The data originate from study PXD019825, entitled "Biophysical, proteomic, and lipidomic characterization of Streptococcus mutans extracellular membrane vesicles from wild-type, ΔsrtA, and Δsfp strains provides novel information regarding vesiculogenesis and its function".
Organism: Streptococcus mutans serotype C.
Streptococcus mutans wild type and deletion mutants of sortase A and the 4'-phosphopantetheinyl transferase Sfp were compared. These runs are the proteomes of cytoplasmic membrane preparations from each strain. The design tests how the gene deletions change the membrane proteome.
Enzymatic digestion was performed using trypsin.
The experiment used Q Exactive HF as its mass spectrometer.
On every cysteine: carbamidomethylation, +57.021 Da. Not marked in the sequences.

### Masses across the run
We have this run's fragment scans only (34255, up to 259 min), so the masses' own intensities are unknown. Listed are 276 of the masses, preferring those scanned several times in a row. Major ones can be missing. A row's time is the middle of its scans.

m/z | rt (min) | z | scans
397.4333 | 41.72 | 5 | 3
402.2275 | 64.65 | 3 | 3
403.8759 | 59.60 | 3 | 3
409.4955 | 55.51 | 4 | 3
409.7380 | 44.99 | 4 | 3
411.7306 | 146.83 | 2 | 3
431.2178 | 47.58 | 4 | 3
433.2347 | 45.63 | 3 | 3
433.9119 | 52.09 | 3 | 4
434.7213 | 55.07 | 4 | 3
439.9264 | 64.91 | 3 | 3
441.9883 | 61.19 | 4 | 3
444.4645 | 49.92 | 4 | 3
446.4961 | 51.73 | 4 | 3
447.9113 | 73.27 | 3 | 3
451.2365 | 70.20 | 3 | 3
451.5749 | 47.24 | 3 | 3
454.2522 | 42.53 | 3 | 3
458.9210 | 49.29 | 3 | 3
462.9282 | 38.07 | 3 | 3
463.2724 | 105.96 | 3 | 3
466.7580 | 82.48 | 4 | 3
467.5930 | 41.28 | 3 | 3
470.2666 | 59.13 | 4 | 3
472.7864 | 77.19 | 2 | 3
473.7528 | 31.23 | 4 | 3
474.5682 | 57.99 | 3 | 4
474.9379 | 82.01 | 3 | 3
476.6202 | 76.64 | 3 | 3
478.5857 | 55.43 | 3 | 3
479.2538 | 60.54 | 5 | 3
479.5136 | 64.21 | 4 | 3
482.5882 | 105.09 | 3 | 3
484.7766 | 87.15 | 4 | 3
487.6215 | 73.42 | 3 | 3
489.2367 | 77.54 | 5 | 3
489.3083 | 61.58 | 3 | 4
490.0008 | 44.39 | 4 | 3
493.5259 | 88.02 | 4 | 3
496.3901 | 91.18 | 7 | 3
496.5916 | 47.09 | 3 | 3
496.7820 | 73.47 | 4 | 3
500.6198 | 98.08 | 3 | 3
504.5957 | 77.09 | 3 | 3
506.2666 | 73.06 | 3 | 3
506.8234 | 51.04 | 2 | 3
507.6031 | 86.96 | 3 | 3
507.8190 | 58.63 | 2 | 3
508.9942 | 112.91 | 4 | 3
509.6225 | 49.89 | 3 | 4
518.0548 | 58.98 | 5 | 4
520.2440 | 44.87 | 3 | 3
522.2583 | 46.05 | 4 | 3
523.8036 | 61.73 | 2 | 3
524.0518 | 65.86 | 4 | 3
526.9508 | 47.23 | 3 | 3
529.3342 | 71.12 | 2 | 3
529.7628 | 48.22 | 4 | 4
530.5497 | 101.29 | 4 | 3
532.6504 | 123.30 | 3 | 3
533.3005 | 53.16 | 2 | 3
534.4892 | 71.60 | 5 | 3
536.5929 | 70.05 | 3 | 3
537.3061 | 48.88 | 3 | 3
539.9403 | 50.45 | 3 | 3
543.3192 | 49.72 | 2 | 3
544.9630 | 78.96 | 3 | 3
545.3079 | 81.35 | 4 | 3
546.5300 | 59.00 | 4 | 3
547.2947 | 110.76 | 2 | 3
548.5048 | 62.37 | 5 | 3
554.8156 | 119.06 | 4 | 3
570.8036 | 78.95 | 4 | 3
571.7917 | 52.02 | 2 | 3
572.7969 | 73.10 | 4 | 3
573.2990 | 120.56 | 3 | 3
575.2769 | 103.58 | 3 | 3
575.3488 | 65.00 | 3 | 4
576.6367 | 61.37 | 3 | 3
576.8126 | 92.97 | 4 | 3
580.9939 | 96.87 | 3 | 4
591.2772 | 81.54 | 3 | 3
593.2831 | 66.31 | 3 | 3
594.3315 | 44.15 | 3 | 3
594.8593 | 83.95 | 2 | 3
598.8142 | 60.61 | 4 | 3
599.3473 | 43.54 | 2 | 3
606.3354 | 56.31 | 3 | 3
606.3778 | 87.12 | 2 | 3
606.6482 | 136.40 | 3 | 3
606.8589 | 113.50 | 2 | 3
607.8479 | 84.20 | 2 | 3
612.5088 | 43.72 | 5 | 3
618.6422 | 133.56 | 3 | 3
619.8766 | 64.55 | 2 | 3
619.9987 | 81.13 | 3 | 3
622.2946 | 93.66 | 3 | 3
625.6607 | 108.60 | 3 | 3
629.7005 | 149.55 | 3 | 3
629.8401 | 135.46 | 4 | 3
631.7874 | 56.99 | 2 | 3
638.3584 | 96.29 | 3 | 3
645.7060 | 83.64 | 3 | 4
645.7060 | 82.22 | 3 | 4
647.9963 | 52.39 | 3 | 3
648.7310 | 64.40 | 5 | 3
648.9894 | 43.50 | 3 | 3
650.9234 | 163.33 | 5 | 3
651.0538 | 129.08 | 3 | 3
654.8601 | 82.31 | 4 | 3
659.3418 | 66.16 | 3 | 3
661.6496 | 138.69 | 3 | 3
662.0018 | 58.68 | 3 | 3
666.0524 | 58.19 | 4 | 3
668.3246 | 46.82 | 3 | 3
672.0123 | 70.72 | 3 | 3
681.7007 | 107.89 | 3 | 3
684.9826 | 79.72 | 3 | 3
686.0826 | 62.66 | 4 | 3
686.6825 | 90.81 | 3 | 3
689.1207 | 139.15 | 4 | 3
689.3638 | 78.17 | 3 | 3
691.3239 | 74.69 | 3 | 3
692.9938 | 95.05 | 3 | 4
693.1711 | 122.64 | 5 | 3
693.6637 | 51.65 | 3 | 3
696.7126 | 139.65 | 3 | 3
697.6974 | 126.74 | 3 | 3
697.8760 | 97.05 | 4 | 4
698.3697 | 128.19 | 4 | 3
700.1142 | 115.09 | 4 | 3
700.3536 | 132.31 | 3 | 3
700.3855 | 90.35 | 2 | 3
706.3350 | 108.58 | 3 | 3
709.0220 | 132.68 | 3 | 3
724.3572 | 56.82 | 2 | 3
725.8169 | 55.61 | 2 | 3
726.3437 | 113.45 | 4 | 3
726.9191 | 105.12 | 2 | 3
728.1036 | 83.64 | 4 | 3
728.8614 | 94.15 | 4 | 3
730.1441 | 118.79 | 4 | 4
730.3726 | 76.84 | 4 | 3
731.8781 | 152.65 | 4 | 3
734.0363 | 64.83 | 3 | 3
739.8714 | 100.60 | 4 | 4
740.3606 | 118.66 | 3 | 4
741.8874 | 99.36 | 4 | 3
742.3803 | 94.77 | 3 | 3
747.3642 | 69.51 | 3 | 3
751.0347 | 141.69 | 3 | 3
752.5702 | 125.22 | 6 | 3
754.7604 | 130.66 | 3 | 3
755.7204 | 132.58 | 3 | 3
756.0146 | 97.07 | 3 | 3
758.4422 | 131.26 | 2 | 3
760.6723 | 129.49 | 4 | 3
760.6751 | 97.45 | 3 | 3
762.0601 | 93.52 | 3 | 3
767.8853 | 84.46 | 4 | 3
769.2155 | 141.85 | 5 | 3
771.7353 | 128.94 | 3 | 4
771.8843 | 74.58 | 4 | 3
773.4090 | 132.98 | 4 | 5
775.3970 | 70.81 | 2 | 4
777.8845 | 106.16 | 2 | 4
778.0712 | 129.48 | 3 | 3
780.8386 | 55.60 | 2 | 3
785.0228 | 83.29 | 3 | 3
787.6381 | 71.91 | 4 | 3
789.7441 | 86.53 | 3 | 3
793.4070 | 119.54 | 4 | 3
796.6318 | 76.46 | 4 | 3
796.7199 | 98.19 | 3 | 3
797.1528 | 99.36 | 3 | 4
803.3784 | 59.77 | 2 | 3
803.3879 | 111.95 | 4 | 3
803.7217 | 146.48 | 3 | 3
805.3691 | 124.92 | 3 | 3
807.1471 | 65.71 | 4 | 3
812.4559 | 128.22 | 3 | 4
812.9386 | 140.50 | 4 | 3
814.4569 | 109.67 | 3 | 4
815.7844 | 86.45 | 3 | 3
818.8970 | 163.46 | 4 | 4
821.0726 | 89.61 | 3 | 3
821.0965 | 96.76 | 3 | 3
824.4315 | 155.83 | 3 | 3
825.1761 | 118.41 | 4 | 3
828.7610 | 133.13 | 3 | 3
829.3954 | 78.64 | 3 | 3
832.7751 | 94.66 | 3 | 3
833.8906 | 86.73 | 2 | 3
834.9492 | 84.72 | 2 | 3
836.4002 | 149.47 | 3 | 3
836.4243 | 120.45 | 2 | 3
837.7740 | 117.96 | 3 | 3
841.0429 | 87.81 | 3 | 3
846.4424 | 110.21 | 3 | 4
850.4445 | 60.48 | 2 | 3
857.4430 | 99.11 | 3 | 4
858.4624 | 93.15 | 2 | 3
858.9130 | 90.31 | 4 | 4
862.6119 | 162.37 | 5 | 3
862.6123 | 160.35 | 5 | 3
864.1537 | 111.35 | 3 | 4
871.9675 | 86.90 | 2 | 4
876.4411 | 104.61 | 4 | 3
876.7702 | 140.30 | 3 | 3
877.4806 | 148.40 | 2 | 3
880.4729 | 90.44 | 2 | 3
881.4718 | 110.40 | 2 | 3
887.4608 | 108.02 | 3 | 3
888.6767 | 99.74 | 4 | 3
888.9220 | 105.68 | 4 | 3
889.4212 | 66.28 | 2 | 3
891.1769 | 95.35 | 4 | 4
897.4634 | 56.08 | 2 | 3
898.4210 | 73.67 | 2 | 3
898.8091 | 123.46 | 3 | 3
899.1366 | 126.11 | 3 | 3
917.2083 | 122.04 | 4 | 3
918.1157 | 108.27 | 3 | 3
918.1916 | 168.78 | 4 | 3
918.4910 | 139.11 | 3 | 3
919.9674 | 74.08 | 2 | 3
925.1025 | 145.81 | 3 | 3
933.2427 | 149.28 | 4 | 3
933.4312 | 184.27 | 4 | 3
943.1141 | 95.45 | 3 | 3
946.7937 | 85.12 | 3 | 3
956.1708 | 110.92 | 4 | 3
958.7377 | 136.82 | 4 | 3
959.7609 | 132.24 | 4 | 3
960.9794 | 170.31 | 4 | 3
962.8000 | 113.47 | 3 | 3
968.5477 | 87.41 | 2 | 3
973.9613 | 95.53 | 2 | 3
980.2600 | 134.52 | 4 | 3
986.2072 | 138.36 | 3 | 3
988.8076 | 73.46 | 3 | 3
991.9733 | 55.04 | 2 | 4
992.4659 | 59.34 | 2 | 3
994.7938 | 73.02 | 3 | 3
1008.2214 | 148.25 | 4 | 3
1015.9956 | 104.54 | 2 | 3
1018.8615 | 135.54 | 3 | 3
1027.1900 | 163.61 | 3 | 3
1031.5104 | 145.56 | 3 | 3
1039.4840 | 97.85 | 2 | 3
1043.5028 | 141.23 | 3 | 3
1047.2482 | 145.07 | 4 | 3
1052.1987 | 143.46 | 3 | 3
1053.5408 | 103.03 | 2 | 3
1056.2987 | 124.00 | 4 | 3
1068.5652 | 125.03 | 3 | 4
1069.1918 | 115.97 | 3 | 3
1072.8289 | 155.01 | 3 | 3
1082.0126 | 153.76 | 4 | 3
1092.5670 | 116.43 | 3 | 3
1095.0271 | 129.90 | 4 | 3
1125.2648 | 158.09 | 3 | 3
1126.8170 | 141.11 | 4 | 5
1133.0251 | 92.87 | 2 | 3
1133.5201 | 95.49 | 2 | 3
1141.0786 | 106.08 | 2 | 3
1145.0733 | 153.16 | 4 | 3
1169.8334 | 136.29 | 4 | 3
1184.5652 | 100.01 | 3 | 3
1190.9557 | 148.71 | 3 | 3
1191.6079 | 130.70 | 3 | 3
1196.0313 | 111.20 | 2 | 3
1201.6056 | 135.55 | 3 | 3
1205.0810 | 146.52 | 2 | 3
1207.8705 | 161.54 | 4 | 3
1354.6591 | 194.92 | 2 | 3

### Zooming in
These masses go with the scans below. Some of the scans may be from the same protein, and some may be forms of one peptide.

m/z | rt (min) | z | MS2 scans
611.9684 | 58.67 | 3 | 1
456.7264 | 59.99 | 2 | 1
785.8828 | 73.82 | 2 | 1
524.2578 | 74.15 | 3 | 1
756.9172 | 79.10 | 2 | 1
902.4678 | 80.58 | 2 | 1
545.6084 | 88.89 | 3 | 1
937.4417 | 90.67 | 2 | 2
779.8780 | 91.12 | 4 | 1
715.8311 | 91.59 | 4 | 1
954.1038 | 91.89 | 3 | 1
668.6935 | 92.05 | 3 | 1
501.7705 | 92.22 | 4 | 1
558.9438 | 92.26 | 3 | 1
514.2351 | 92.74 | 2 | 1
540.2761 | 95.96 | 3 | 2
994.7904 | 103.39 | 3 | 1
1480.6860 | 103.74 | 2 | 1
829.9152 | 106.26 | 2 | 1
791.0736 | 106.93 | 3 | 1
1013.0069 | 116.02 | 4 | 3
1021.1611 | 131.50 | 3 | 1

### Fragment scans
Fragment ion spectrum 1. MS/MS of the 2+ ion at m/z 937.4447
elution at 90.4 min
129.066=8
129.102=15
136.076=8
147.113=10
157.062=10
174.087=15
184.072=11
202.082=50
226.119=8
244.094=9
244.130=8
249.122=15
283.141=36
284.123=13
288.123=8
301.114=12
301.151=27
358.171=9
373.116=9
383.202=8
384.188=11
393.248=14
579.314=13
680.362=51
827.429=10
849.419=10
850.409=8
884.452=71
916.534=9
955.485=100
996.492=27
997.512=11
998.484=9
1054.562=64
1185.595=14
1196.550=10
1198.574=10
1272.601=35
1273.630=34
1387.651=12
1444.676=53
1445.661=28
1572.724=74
Identified fragments: none made
Rank 1: none found

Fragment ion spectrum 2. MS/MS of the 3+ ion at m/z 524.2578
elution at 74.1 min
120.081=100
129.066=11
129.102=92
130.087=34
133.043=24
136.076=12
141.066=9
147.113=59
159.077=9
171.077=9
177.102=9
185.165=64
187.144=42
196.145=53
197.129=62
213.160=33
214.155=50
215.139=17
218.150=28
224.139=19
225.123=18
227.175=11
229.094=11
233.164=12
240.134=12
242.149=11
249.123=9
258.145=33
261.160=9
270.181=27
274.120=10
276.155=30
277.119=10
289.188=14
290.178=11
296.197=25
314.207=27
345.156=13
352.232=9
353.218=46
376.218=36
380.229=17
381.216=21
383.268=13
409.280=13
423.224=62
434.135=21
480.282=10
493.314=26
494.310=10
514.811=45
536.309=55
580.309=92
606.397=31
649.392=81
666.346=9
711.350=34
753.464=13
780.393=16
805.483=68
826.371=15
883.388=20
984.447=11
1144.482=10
Identified fragments: 147.113 y1 +K; 218.150 y2 +A; 289.188 y3 +A; 376.218 y4 +S; 580.309 y6 +GF; 711.350 y7 +M; 826.371 y8 +D; 984.447 y10 +TG; 1144.482 y11 +C; 213.160 b2 +VI; 314.207 b3 +T; 129.102 y1-18; 130.087 y1-17; 296.197 b3-18; 409.280 b4-18; 185.165 a2; 434.135 internal CTGD; 120.081 imm(F); 133.043 imm(C(cam))
Rank 1: VITLCTGDMGFSAAK, 99%
From: Serine--tRNA ligase (serS, Q8DSB7)
Looks chimeric with: QLGVILFEK, charge 2, m/z 523.82; its peaks: 242.149 b2; 276.155 y2; 423.224 y3; 536.309 y4; 649.392 y5; 805.483 y7

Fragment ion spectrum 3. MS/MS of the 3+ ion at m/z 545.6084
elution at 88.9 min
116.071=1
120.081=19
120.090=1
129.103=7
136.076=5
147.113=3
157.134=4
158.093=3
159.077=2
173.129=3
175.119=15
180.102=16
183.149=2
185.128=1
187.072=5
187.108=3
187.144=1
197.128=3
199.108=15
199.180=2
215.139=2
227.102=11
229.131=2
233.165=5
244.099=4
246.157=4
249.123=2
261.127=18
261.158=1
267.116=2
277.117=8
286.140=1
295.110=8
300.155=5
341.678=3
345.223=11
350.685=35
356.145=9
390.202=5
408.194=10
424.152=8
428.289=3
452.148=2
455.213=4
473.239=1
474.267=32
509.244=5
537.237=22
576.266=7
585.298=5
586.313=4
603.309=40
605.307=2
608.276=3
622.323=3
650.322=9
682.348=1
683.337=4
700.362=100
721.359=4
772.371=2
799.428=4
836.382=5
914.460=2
Identified fragments: 175.119 y1 +R; 246.157 y2 +A; 345.223 y3 +V; 474.267 y4 +E; 603.309 y5 +E; 700.362 y6 +P; 350.685 y6^2; 799.428 y7 +V; 914.460 y8 +D; 261.127 b2 +IM(+15.99); 408.194 b3 +F; 537.237 b4 +E; 650.322 b5 +I; 721.359 b6 +A; 836.382 b7 +D; 158.093 y1-17; 229.131 y2-17; 585.298 y5-18; 682.348 y6-18; 683.337 y6-17; 341.678 y6-18^2; 605.307 y11-18^2; 197.128 b2-64; 473.239 b4-64; 509.244 a4; 622.323 a5; 157.134 internal IA-28; 159.077 internal AD-28; 185.128 internal IA; 187.072 internal AD; 199.108 internal PE-28; 227.102 internal PE; 249.123 internal FE-28; 267.116 internal M(+15.99)F-28; 277.117 internal FE; 286.140 internal ADV; 295.110 internal M(+15.99)F; 300.155 internal IAD; 356.145 internal PEE; 390.202 internal FEI; 424.152 internal M(+15.99)FE; 455.213 internal VPEE; 120.081 imm(F)
Rank 1: IM(+15.99)FEIADVPEEVAR, 99%
From: Large ribosomal subunit protein uL16 (rplP, Q8DS20)

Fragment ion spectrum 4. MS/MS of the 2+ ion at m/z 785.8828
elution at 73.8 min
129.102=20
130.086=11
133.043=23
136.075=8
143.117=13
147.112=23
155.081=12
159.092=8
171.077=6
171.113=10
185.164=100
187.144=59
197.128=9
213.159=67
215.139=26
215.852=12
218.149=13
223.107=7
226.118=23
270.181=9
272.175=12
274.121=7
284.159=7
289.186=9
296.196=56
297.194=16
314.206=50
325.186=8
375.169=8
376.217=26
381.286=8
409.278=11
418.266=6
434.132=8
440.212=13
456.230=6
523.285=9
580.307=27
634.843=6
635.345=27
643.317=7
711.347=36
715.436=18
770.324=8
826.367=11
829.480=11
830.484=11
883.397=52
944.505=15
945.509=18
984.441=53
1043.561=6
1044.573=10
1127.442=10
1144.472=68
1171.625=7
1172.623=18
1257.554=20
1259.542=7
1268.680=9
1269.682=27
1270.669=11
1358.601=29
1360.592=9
The same neutral mass as scan 2, at another charge and at about the same time. Recurring here: scan 2's y2, y3, y4, y6, y7, y8, y10 and y11.
Identified fragments: 147.112 y1 +K; 218.149 y2 +A; 289.186 y3 +A; 376.217 y4 +S; 523.285 y5 +F; 580.307 y6 +G; 711.347 y7 +M; 826.367 y8 +D; 883.397 y9 +G; 984.441 y10 +T; 1144.472 y11 +C; 1257.554 y12 +L; 1358.601 y13 +T; 213.159 b2 +VI; 314.206 b3 +T; 129.102 y1-18; 130.086 y1-17; 1127.442 y11-17; 296.196 b3-18; 409.278 b4-18; 185.164 a2; 187.144 internal IT-28; 197.128 internal IT-18; 215.139 internal IT; 274.121 internal LC; 375.169 internal TLC; 434.132 internal CTGD; 133.043 imm(C(cam))
Rank 1: VITLCTGDMGFSAAK, 99%
From: Serine--tRNA ligase (serS, Q8DSB7)
Looks chimeric with: GLMPGAVDNPSLSAIK, charge 2, m/z 785.42; its peaks: 171.113 b2; 418.266 y4; 715.436 y7; 829.480 y8; 944.505 y9; 1043.561 y10; 1171.625 y12; 1268.680 y13

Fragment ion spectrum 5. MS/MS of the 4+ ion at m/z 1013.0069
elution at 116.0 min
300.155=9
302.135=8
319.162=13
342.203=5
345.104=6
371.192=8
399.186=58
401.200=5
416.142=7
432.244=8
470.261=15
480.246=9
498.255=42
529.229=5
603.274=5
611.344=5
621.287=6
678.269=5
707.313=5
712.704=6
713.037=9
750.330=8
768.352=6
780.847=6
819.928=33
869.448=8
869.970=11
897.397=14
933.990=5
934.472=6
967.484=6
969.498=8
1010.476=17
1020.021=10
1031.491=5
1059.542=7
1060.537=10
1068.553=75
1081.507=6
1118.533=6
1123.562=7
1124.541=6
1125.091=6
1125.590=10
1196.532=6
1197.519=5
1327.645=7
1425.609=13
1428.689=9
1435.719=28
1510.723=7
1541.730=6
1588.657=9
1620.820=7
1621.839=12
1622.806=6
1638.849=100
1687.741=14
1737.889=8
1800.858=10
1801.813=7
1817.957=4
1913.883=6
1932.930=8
Identified fragments: 319.162 y3 +DGK; 432.244 y4 +I; 1327.645 y11; 1428.689 y12 +T; 1638.849 y14 +PL; 819.928 y14^2; 1737.889 y15 +V; 869.448 y15^2; 933.990 y16^2 +E; 969.498 y17^2 +A; 1020.021 y18^2 +T; 1068.553 y19^2 +P; 712.704 y19^3; 1125.091 y20^2 +I; 621.287 b5; 768.352 b6 +F; 897.397 b7 +E; 1010.476 b8 +L; 1081.507 b9 +A; 1196.532 b10 +D; 1425.609 b12 +ND; 1588.657 b13 +Y; 1687.741 b14 +V; 1800.858 b15 +L; 1913.883 b16 +I; 302.135 y3-17; 1620.820 y14-18; 1621.839 y14-17; 1059.542 y19-18^2; 603.274 b5-18; 300.155 internal LAD; 342.203 internal IID; 345.104 internal DND; 399.186 internal PTAE; 401.200 internal TAEV; 416.142 internal ADND; 498.255 internal PTAEV; 713.037 y19^3 13C; 1125.590 y20^2 13C
Rank 1: FKEDTFELADNDYVLIPTAEVPLTNYYRGEIIDGK, 99%
From: Serine--tRNA ligase (serS, Q8DSB7)

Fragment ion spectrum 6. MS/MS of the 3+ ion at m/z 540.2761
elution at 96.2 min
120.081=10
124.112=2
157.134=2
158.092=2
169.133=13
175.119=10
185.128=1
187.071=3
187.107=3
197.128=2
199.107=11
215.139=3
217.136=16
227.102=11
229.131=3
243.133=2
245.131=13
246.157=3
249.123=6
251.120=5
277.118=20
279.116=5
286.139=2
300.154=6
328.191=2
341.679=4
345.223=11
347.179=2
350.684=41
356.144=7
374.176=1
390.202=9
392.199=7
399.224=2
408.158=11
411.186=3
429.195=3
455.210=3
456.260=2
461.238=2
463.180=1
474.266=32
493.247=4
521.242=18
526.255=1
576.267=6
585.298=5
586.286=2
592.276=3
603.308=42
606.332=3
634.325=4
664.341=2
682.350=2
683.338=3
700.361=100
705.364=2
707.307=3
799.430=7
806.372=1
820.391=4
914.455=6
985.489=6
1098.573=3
Relative to scan 3, the neutral mass is about 16.00 Da lighter. Shared peaks include that scan's y2, y3, y4, y5, y6, y6^2, y7 and y8. Shifted by that mass: that scan's b2 to 245.131, b3 to 392.199, b4 to 521.242, b5 to 634.325, b6 to 705.364.
Identified fragments: 175.119 y1 +R; 246.157 y2 +A; 345.223 y3 +V; 474.266 y4 +E; 603.308 y5 +E; 700.361 y6 +P; 350.684 y6^2; 799.430 y7 +V; 914.455 y8 +D; 985.489 y9 +A; 493.247 y9^2; 1098.573 y10 +I; 245.131 b2 +IM; 392.199 b3 +F; 521.242 b4 +E; 634.325 b5 +I; 705.364 b6 +A; 820.391 b7 +D; 158.092 y1-17; 229.131 y2-17; 456.260 y4-18; 585.298 y5-18; 586.286 y5-17; 682.350 y6-18; 683.338 y6-17; 341.679 y6-18^2; 217.136 a2; 606.332 a5; 157.134 internal IA-28; 169.133 internal VP-28; 185.128 internal IA; 187.071 internal AD; 197.128 internal VP; 199.107 internal PE-28; 215.139 internal EI-28; 227.102 internal PE; 243.133 internal EI; 249.123 internal FE-28; 251.120 internal MF-28; 277.118 internal FE; 279.116 internal MF; 286.139 internal ADV; 300.154 internal IAD; 356.144 internal PEE; 390.202 internal FEI; 399.224 internal IADV; 408.158 internal MFE; 429.195 internal EIAD; 455.210 internal VPEE; 461.238 internal FEIA; 120.081 imm(F)
Rank 1: IMFEIADVPEEVAR, 99%
From: Large ribosomal subunit protein uL16 (rplP, Q8DS20)

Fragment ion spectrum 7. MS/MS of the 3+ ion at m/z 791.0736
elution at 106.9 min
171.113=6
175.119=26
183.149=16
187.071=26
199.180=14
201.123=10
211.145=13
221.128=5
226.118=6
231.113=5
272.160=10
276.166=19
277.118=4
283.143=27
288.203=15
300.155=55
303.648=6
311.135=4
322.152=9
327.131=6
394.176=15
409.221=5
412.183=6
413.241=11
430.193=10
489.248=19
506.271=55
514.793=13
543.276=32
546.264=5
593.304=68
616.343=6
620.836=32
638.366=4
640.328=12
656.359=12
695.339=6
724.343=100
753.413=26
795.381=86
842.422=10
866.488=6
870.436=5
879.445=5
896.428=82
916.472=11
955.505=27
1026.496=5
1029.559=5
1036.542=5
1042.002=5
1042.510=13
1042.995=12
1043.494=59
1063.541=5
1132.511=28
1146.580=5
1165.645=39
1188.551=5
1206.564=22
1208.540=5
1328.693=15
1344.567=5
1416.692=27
Identified fragments: 175.119 y1 +R; 409.221 y3 +SF; 506.271 y4 +P; 593.304 y5 +S; 724.343 y6 +M; 795.381 y7 +A; 896.428 y8 +T; 1043.494 y9 +F; 1206.564 y10 +Y; 1416.692 y12 +PI; 187.071 b2 +GE; 300.155 b3 +I; 413.241 b4 +I; 842.422 b8; 955.505 b9 +L; 1165.645 b11 +PI; 489.248 y4-17; 1188.551 y10-18; 272.160 a3; 183.149 internal LP-28; 211.145 internal LP; 394.176 internal YFT-18; 412.183 internal YFT; 430.193 internal DGKE
Rank 1: GEIIDGKELPIYFTAMSPSFR, 99%
From: Serine--tRNA ligase (serS, Q8DSB7)

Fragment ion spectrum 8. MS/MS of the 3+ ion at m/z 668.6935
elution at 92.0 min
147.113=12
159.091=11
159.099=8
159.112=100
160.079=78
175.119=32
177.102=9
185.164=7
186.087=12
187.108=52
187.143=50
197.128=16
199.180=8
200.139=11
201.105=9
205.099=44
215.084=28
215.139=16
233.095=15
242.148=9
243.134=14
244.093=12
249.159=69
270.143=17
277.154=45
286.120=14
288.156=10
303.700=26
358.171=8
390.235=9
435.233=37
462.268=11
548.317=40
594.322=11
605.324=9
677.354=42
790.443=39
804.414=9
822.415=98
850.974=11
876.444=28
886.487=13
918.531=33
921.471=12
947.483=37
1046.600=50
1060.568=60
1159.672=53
Identified fragments: 175.119 y1 +R; 435.233 y3 +PY; 548.317 y4 +L; 677.354 y5 +E; 790.443 y6 +L; 918.531 y7 +K; 1046.600 y8 +Q; 1159.672 y9 +L; 850.974 y14^2; 886.487 y15^2 +A; 233.095 b2 +MT; 215.084 b2-18; 286.120 b3-18; 205.099 a2; 358.171 internal TANA
Rank 1: MTANAENILQKLELPYR, 99%
From: Serine--tRNA ligase (serS, Q8DSB7)

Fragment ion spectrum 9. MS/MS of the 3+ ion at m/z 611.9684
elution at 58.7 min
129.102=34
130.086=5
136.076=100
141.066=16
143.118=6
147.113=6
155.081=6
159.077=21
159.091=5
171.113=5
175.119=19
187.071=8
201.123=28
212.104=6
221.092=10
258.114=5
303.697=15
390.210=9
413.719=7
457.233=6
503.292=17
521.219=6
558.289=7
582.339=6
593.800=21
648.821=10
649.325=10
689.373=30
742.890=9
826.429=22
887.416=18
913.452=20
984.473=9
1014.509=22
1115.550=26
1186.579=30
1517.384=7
Identified fragments: 175.119 y1 +R; 390.210 y3 +TN; 503.292 y4 +I; 689.373 y5 +W; 826.429 y6 +H; 413.719 y6^2; 913.452 y7 +S; 457.233 y7^2; 1014.509 y8 +T; 1115.550 y9 +T; 558.289 y9^2; 1186.579 y10 +A; 593.800 y10^2; 742.890 y13^2 +GLQ; 187.071 b2 +GE; 648.821 y11-18^2; 649.325 y11-17^2; 159.077 a2; 143.118 internal GL-28; 171.113 internal GL; 221.092 internal YG; 136.076 imm(Y); 159.091 imm(W)
Rank 1: GEYGLQATTSHWITNR, 99%
From: Large ribosomal subunit protein uL16 (rplP, Q8DS20)

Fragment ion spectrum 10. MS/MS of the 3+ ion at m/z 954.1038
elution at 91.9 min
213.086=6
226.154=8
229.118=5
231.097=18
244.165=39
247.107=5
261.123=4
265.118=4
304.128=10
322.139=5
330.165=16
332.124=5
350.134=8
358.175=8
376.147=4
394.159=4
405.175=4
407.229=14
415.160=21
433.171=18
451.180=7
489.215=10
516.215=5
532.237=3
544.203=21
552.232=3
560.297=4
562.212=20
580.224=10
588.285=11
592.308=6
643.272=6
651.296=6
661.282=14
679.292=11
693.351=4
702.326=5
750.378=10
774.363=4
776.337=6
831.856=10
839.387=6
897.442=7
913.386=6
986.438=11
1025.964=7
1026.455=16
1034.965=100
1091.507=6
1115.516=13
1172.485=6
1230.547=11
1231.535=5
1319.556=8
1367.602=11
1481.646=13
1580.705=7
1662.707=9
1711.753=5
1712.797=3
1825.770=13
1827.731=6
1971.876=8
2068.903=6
Identified fragments: 244.165 y2 +PK; 407.229 y3 +Y; 592.308 y5 +GQ; 693.351 y6 +T; 750.378 y7 +G; 897.442 y8 +F; 1115.516 y10 +SM; 1230.547 y11 +D; 1367.602 y12 +H; 1481.646 y13 +N; 1580.705 y14 +V; 1711.753 y15 +M; 1971.876 y17 +PY; 986.438 y17^2; 1034.965 y18^2 +P; 1091.507 y19^2 +I; 350.134 b3 +EGY; 451.180 b4 +T; 580.224 b5 +E; 679.292 b6 +V; 226.154 y2-18; 1025.964 y18-18^2; 1026.455 y18-17^2; 332.124 b3-18; 433.171 b4-18; 562.212 b5-18; 661.282 b6-18; 774.363 b7-18; 322.139 a3; 552.232 a5; 651.296 a6; 213.086 internal TE-18; 229.118 internal EV; 231.097 internal TE; 247.107 internal YT-18; 261.123 internal PY; 265.118 internal YT; 330.165 internal TEV; 358.175 internal PPY; 376.147 internal YTE-18; 394.159 internal YTE; 489.215 internal PPYM; 588.285 internal PPYMV; 702.326 internal PPYMVN
Rank 1: EGYTEVIPPYMVNHDSMFGTGQYPK, 99%
From: Serine--tRNA ligase (serS, Q8DSB7)

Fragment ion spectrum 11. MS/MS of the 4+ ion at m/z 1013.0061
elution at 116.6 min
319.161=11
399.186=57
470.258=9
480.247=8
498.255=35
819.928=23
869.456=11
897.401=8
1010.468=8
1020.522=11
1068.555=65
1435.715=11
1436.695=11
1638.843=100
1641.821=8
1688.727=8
Same precursor as scan 5. The peaks in common include scan 5's b7, b8, y3, y14, y14^2, y15^2 and y19^2.
Identified fragments: 319.161 y3 +DGK; 1638.843 y14; 819.928 y14^2; 869.456 y15^2 +V; 1068.555 y19^2; 897.401 b7; 1010.468 b8 +L; 399.186 internal PTAE; 498.255 internal PTAEV
Rank 1: FKEDTFELADNDYVLIPTAEVPLTNYYRGEIIDGK, 60%; another sequence or form, 40%
From: Serine--tRNA ligase (serS, Q8DSB7), if the peptide is right

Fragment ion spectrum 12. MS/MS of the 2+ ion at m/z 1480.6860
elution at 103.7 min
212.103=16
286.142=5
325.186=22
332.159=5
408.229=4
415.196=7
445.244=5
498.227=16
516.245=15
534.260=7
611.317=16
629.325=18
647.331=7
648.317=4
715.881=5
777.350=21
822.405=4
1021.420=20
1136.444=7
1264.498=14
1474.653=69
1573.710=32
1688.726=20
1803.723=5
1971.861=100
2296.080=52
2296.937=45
Identified fragments: 648.317 y5; 777.350 y6 +E; 1021.420 y8 +ED; 1136.444 y9 +D; 1264.498 y11 +GA; 1474.653 y13 +PL; 1573.710 y14 +V; 1688.726 y15 +D; 1971.861 y18 +PAD; 2296.080 y21 +PNI; 332.159 b3-18; 534.260 b5-18; 647.331 b6-18; 212.103 internal PN; 325.186 internal LPN
Rank 1: TFTTTLPNIPADDVPLGADEDENVEMR, 90%
From: Serine--tRNA ligase (serS, Q8DSB7)

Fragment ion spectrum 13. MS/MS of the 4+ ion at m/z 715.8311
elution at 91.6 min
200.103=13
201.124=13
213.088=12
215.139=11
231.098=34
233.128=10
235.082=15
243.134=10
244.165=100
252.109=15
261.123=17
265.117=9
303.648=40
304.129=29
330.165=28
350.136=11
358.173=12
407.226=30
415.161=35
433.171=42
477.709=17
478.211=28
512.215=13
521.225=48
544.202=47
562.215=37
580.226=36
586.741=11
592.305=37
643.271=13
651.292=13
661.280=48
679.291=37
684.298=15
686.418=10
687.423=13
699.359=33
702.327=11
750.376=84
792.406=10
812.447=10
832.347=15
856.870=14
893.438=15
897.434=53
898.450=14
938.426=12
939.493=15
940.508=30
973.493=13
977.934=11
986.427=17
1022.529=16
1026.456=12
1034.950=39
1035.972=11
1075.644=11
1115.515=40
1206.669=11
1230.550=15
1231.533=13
The same neutral mass as scan 10, at another charge and at about the same time. The peaks in common include that scan's y3, y5, y7, y8, y10, y11, y17^2 and y18^2.
Identified fragments: 244.165 y2 +PK; 407.226 y3 +Y; 592.305 y5 +GQ; 750.376 y7 +GT; 897.434 y8 +F; 1115.515 y10 +SM; 1230.550 y11 +D; 684.298 y12^2 +H; 986.427 y17^2; 1034.950 y18^2 +P; 350.136 b3 +EGY; 580.226 b5 +TE; 679.291 b6 +V; 977.934 y17-17^2; 1026.456 y18-17^2; 433.171 b4-18; 562.215 b5-18; 661.280 b6-18; 651.292 a6; 213.088 internal TE-18; 231.098 internal TE; 233.128 internal PY-28; 252.109 internal NH; 261.123 internal PY; 265.117 internal YT; 330.165 internal TEV; 358.173 internal PPY; 702.327 internal PPYMVN
Rank 1: EGYTEVIPPYMVNHDSMFGTGQYPK, 99%
From: Serine--tRNA ligase (serS, Q8DSB7)

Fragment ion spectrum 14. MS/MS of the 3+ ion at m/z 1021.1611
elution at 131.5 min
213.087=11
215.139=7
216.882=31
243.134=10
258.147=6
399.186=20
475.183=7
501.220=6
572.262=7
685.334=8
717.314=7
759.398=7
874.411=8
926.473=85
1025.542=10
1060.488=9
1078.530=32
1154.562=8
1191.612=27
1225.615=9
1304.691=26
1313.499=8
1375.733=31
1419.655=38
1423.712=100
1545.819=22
Identified fragments: 926.473 y7; 1025.542 y8 +V; 1154.562 y9 +E; 1225.615 y10 +A; 1423.712 y12 +PT; 1313.499 b11; 475.183 b4-18; 717.314 b6-18; 215.139 internal LT; 243.134 internal EL; 399.186 internal PTAE
Rank 1: EDTFELADNDYVLIPTAEVPLTNYYR, 60%; another sequence or form, 40%
From: Serine--tRNA ligase (serS, Q8DSB7), if the peptide is right

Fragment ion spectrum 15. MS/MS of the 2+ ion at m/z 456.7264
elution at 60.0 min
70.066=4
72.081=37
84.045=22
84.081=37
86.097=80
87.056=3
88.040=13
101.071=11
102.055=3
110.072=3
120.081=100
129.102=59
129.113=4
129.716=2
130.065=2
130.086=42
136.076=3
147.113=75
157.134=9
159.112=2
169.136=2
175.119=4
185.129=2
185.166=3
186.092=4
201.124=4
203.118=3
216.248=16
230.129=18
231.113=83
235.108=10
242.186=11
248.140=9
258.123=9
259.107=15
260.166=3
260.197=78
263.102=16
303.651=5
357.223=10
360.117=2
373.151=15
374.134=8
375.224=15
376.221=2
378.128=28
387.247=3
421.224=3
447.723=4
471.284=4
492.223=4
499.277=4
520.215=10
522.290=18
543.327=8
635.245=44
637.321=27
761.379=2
Identified fragments: 147.113 y1 +K; 260.197 y2 +I; 375.224 y3 +D; 522.290 y4 +F; 637.321 y5 +D; 129.102 y1-18; 130.086 y1-17; 242.186 y2-18; 258.123 b2-18; 259.107 b2-17; 373.151 b3-18; 374.134 b3-17; 520.215 b4-18; 635.245 b5-18; 101.071 a1; 248.140 a2; 447.723 parent-18^2; 235.108 internal FD-28; 263.102 internal FD; 378.128 internal DFD; 84.045 imm(Q-17); 84.081 imm(K-17); 86.097 imm(L/I); 88.040 imm(D); 120.081 imm(F)
Rank 1: QFDFDIK, 99%
From: Serine--tRNA ligase (serS, Q8DSB7)

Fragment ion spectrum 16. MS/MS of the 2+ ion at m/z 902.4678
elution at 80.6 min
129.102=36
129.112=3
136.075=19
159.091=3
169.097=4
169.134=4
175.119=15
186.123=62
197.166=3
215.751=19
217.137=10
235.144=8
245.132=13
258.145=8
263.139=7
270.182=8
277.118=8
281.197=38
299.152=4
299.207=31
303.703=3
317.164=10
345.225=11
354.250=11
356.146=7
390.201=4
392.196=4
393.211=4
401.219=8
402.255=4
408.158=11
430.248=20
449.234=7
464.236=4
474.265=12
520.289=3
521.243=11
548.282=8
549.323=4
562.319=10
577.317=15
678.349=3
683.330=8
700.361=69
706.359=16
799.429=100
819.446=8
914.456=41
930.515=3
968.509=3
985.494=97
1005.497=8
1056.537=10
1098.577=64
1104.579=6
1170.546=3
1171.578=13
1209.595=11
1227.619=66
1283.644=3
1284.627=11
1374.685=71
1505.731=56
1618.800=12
Relative to scan 6, this peptide measures about 185.11 Da heavier. Recurring here: that scan's y1, y3, y4, y6, y7, y8, y9 and y10. Shifted by that mass: that scan's b2 to 430.248 (b4 here), b3 to 577.317 (b5 here), b4 to 706.359 (b6 here), b5 to 819.446 (b7 here), b7 to 1005.497 (b9 here).
Identified fragments: 175.119 y1 +R; 345.225 y3 +VA; 474.265 y4 +E; 700.361 y6 +PE; 799.429 y7 +V; 914.456 y8 +D; 985.494 y9 +A; 1098.577 y10 +I; 1227.619 y11 +E; 1374.685 y12 +F; 1505.731 y13 +M; 1618.800 y14 +I; 186.123 b2 +GK; 299.207 b3 +I; 430.248 b4 +M; 577.317 b5 +F; 706.359 b6 +E; 819.446 b7 +I; 1005.497 b9 +AD; 1104.579 b10 +V; 683.330 y6-17; 169.097 b2-17; 281.197 b3-18; 402.255 a4; 549.323 a5; 217.137 internal IM-28; 245.132 internal IM; 277.118 internal FE; 356.146 internal PEE; 390.201 internal FEI; 408.158 internal MFE; 521.243 internal IMFE; 129.112 imm(R)
Rank 1: GKIMFEIADVPEEVAR, 99%
From: Large ribosomal subunit protein uL16 (rplP, Q8DS20)

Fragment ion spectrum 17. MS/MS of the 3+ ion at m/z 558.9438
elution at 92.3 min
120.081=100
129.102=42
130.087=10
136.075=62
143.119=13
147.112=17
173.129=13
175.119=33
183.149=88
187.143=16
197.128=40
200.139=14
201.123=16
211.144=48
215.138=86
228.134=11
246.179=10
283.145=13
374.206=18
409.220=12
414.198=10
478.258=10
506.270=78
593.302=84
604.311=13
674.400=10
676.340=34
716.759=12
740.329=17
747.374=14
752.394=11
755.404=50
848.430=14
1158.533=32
Against scan 7, this peptide measures about 696.39 Da lighter. Shared peaks include that scan's y1, y3, y4 and y5.
Identified fragments: 175.119 y1 +R; 409.220 y3 +SF; 506.270 y4 +P; 593.302 y5 +S; 740.329 y6 +M(+15.99); 676.340 y6-64; 747.374 y7-64; 215.138 a2; 183.149 internal LP-28; 211.144 internal LP; 374.206 internal PIY; 120.081 imm(F); 136.075 imm(Y)
Rank 1: ELPIYFTAM(+15.99)SPSFR, 90%
From: Serine--tRNA ligase (serS, Q8DSB7)

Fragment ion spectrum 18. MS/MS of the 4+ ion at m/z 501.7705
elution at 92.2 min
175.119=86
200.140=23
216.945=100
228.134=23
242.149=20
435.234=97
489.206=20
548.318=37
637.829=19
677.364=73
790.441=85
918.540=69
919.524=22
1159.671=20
Same neutral mass as scan 8, in a different charge state and at about the same time. Recurring here: scan 8's y1, y3, y4, y5, y6, y7 and y9.
Identified fragments: 175.119 y1 +R; 435.234 y3 +PY; 548.318 y4 +L; 677.364 y5 +E; 790.441 y6 +L; 918.540 y7 +K; 1159.671 y9 +LQ; 489.206 b5; 200.140 internal NI-28; 228.134 internal NI; 242.149 internal LQ
Rank 1: MTANAENILQKLELPYR, 99%
From: Serine--tRNA ligase (serS, Q8DSB7)

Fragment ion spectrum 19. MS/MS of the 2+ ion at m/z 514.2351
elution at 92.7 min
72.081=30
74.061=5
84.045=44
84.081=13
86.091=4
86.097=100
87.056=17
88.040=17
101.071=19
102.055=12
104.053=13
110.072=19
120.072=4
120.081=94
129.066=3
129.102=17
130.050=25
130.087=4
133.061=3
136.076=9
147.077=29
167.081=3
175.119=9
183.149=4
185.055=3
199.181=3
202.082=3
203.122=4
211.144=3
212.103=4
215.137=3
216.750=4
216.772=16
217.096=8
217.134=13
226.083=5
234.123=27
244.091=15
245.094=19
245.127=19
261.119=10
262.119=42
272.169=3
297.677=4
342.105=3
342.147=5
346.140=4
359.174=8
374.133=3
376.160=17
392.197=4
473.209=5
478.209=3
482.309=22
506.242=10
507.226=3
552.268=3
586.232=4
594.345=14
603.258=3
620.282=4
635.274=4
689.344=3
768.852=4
Identified fragments: 147.077 y1 +Q; 261.119 y2 +N; 262.119 b2 +NF; 376.160 b3 +N; 473.209 b4 +P; 620.282 b5 +F; 129.066 y1-18; 130.050 y1-17; 244.091 y2-17; 635.274 y5-17; 245.094 b2-17; 603.258 b5-17; 87.056 a1; 234.123 a2; 359.174 internal FNP; 392.197 internal PFF; 506.242 internal FNPF; 84.045 imm(Q-17); 101.071 imm(Q); 120.081 imm(F)
Rank 1: NFNPFFNQ, 98%
From: MBL fold metallo-hydrolase (IGS65_001735, A0AAX1K448)

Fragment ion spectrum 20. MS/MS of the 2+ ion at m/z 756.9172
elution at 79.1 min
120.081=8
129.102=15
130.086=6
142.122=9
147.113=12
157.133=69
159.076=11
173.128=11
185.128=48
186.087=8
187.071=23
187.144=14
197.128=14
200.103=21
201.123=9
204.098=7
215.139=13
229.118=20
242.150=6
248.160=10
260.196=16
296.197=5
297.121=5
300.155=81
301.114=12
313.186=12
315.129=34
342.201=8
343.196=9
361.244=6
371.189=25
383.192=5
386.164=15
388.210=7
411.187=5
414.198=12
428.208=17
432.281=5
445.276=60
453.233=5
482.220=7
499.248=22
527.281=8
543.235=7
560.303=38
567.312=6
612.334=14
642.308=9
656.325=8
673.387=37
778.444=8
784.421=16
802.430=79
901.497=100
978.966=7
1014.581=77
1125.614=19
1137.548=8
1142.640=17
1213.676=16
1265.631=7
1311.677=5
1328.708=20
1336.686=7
Identified fragments: 147.113 y1 +K; 260.196 y2 +L; 445.276 y4 +GQ; 560.303 y5 +D; 673.387 y6 +I; 802.430 y7 +E; 901.497 y8 +V; 1014.581 y9 +L; 1142.640 y10 +Q; 1213.676 y11 +A; 1328.708 y12 +D; 185.128 b2 +AL; 300.155 b3 +D; 371.189 b4 +A; 499.248 b5 +Q; 612.334 b6 +L; 129.102 y1-18; 130.086 y1-17; 784.421 y7-18; 1125.614 y10-17; 1311.677 y12-17; 482.220 b5-17; 157.133 a2; 343.196 a4; 159.076 internal DA-28; 186.087 internal GQ; 187.071 internal DA; 200.103 internal AQ; 201.123 internal LD-28; 229.118 internal LD; 242.150 internal QL; 301.114 internal DGQ; 313.186 internal AQL; 315.129 internal DAQ; 342.201 internal LVE; 414.198 internal IDGQ
Rank 1: ALDAQLVEIDGQLK, 99%
From: Serine--tRNA ligase (serS, Q8DSB7)

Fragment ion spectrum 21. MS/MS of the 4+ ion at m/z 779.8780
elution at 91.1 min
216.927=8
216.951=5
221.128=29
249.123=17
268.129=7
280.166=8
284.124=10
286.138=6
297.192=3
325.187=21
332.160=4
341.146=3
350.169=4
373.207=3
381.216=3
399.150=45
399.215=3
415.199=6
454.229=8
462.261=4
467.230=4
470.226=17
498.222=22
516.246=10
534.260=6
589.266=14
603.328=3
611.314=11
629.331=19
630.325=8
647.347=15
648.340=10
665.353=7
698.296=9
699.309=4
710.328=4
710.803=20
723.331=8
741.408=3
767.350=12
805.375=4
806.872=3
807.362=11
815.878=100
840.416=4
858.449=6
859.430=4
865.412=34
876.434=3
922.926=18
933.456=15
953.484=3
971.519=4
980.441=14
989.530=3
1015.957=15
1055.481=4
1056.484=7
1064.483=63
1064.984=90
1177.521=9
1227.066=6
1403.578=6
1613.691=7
Identified fragments: 462.261 y3 +MRR; 933.456 y7; 467.230 y7^2; 1177.521 y9 +ED; 589.266 y9^2; 710.803 y12^2 +GAD; 767.350 y13^2 +L; 815.878 y14^2 +P; 865.412 y15^2 +V; 922.926 y16^2 +D; 980.441 y17^2 +D; 1015.957 y18^2 +A; 1064.483 y19^2 +P; 249.123 b2 +TF; 350.169 b3 +T; 665.353 b6 +TTL; 989.530 b9 +PNI; 1403.578 y12-17; 806.872 y14-18^2; 807.362 y14-17^2; 1055.481 y19-18^2; 332.160 b3-18; 534.260 b5-18; 971.519 b9-18; 221.128 a2; 284.124 internal PAD; 325.187 internal LPN; 399.150 internal PADD; 454.229 internal PLGAD; 498.222 internal PADDV; 1064.984 y19^2 13C
Rank 1: TFTTTLPNIPADDVPLGADEDENVEMRR, 99%
From: Serine--tRNA ligase (serS, Q8DSB7)

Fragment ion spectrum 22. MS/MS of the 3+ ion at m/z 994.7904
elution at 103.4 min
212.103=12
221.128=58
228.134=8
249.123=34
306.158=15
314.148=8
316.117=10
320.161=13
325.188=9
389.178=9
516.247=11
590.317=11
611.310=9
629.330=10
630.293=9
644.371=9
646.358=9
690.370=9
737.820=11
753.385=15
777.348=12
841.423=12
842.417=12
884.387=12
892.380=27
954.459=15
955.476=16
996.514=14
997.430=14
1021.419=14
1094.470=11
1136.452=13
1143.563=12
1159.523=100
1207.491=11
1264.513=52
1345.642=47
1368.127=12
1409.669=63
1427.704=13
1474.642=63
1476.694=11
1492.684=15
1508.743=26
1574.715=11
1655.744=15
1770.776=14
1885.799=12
Identified fragments: 306.158 y2 +MR; 777.348 y6; 389.178 y6^2; 892.380 y7 +D; 1021.419 y8 +E; 1136.452 y9 +D; 1207.491 y10 +A; 1264.513 y11 +G; 1474.642 y13 +PL; 737.820 y13^2; 997.430 y18^2; 1159.523 y21^2 +PNI; 249.123 b2 +TF; 1409.669 b13; 1508.743 b14 +V; 630.293 y5-18; 221.128 a2; 212.103 internal PN; 228.134 internal NI; 325.188 internal LPN
Rank 1: TFTTTLPNIPADDVPLGADEDENVEMR, carrying a sodium ion in place of a proton (+21.982 Da) at an undetermined site, 40%; another sequence or form, 60%
From: Serine--tRNA ligase (serS, Q8DSB7), if the peptide is right

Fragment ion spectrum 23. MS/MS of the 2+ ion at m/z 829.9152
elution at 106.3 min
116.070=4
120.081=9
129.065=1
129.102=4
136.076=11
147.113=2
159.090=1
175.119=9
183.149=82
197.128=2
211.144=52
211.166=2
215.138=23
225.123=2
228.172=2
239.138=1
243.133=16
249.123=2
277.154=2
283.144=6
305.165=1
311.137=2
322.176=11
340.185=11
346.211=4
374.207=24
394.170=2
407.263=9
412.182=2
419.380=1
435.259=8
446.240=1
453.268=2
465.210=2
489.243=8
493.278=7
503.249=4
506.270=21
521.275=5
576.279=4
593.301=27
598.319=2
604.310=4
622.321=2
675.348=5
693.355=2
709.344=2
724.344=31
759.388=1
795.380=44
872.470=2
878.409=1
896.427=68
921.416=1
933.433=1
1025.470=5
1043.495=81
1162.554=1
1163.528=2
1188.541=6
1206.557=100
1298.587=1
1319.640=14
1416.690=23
Compared with scan 17, the neutral mass is about 15.99 Da lighter. Recurring here: that scan's y1, y4 and y5. Shifted by that mass: that scan's y6 to 724.344.
Identified fragments: 175.119 y1 +R; 506.270 y4 +PSF; 593.301 y5 +S; 724.344 y6 +M; 795.380 y7 +A; 896.427 y8 +T; 1043.495 y9 +F; 1206.557 y10 +Y; 1319.640 y11 +I; 1416.690 y12 +P; 243.133 b2 +EL; 340.185 b3 +P; 453.268 b4 +I; 489.243 y4-17; 576.279 y5-17; 878.409 y8-18; 1188.541 y10-18; 225.123 b2-18; 322.176 b3-18; 435.259 b4-18; 598.319 b5-18; 215.138 a2; 183.149 internal LP-28; 211.144 internal LP; 249.123 internal FT; 277.154 internal IY; 283.144 internal YF-28; 311.137 internal YF; 374.207 internal PIY; 412.182 internal YFT; 521.275 internal PIYF; 622.321 internal PIYFT; 693.355 internal PIYFTA; 120.081 imm(F); 136.076 imm(Y)
Rank 1: ELPIYFTAMSPSFR, 99%
From: Serine--tRNA ligase (serS, Q8DSB7)

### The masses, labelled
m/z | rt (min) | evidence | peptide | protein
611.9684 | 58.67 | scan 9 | GEYGLQATTSHWITNR | rplP
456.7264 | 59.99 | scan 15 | QFDFDIK | serS
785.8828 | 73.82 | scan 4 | VITLCTGDMGFSAAK | serS
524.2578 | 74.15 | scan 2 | VITLCTGDMGFSAAK | serS
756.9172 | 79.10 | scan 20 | ALDAQLVEIDGQLK | serS
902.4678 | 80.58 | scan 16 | GKIMFEIADVPEEVAR | rplP
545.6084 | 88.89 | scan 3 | IM(+15.99)FEIADVPEEVAR | rplP
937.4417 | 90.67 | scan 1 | unassigned | -
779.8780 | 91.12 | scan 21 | TFTTTLPNIPADDVPLGADEDENVEMRR | serS
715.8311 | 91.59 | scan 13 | EGYTEVIPPYMVNHDSMFGTGQYPK | serS
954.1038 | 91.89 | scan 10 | EGYTEVIPPYMVNHDSMFGTGQYPK | serS
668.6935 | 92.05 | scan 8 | MTANAENILQKLELPYR | serS
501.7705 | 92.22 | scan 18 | MTANAENILQKLELPYR | serS
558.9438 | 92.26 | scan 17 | ELPIYFTAM(+15.99)SPSFR | serS
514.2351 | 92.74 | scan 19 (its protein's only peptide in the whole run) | NFNPFFNQ | MBL fold metallo-hydrolase (A0AAX1K448) (rests on one peptide)
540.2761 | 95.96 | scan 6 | IMFEIADVPEEVAR | rplP
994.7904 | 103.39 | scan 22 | TFTTTLPNIPADDVPLGADEDENVEMR with a sodium ion in place of a proton (+21.982 Da) (unlocalised) (only a guess) | serS, if the peptide is right
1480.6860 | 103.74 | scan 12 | TFTTTLPNIPADDVPLGADEDENVEMR | serS
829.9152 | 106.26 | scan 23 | ELPIYFTAMSPSFR | serS
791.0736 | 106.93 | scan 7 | GEIIDGKELPIYFTAMSPSFR | serS
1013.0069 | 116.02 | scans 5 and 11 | FKEDTFELADNDYVLIPTAEVPLTNYYRGEIIDGK | serS
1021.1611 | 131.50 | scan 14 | EDTFELADNDYVLIPTAEVPLTNYYR (uncertain) | serS, if the peptide is right

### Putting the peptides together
- Scans 2, 4, 5, 7, 8, 10, 12, 13, 15, 17, 18, 20, 21 and 23: 10 peptides of Serine--tRNA ligase (serS, Q8DSB7). These scans cover residues 85-126, 132-138, 188-261 and 301-332 of its 426 residues. Scans 11, 14 and 22 may belong here too.
- Scans 3, 6, 9 and 16: 3 peptides of Large ribosomal subunit protein uL16 (rplP, Q8DS20). These scans cover residues 30-45 and 100-115 of its 137 residues.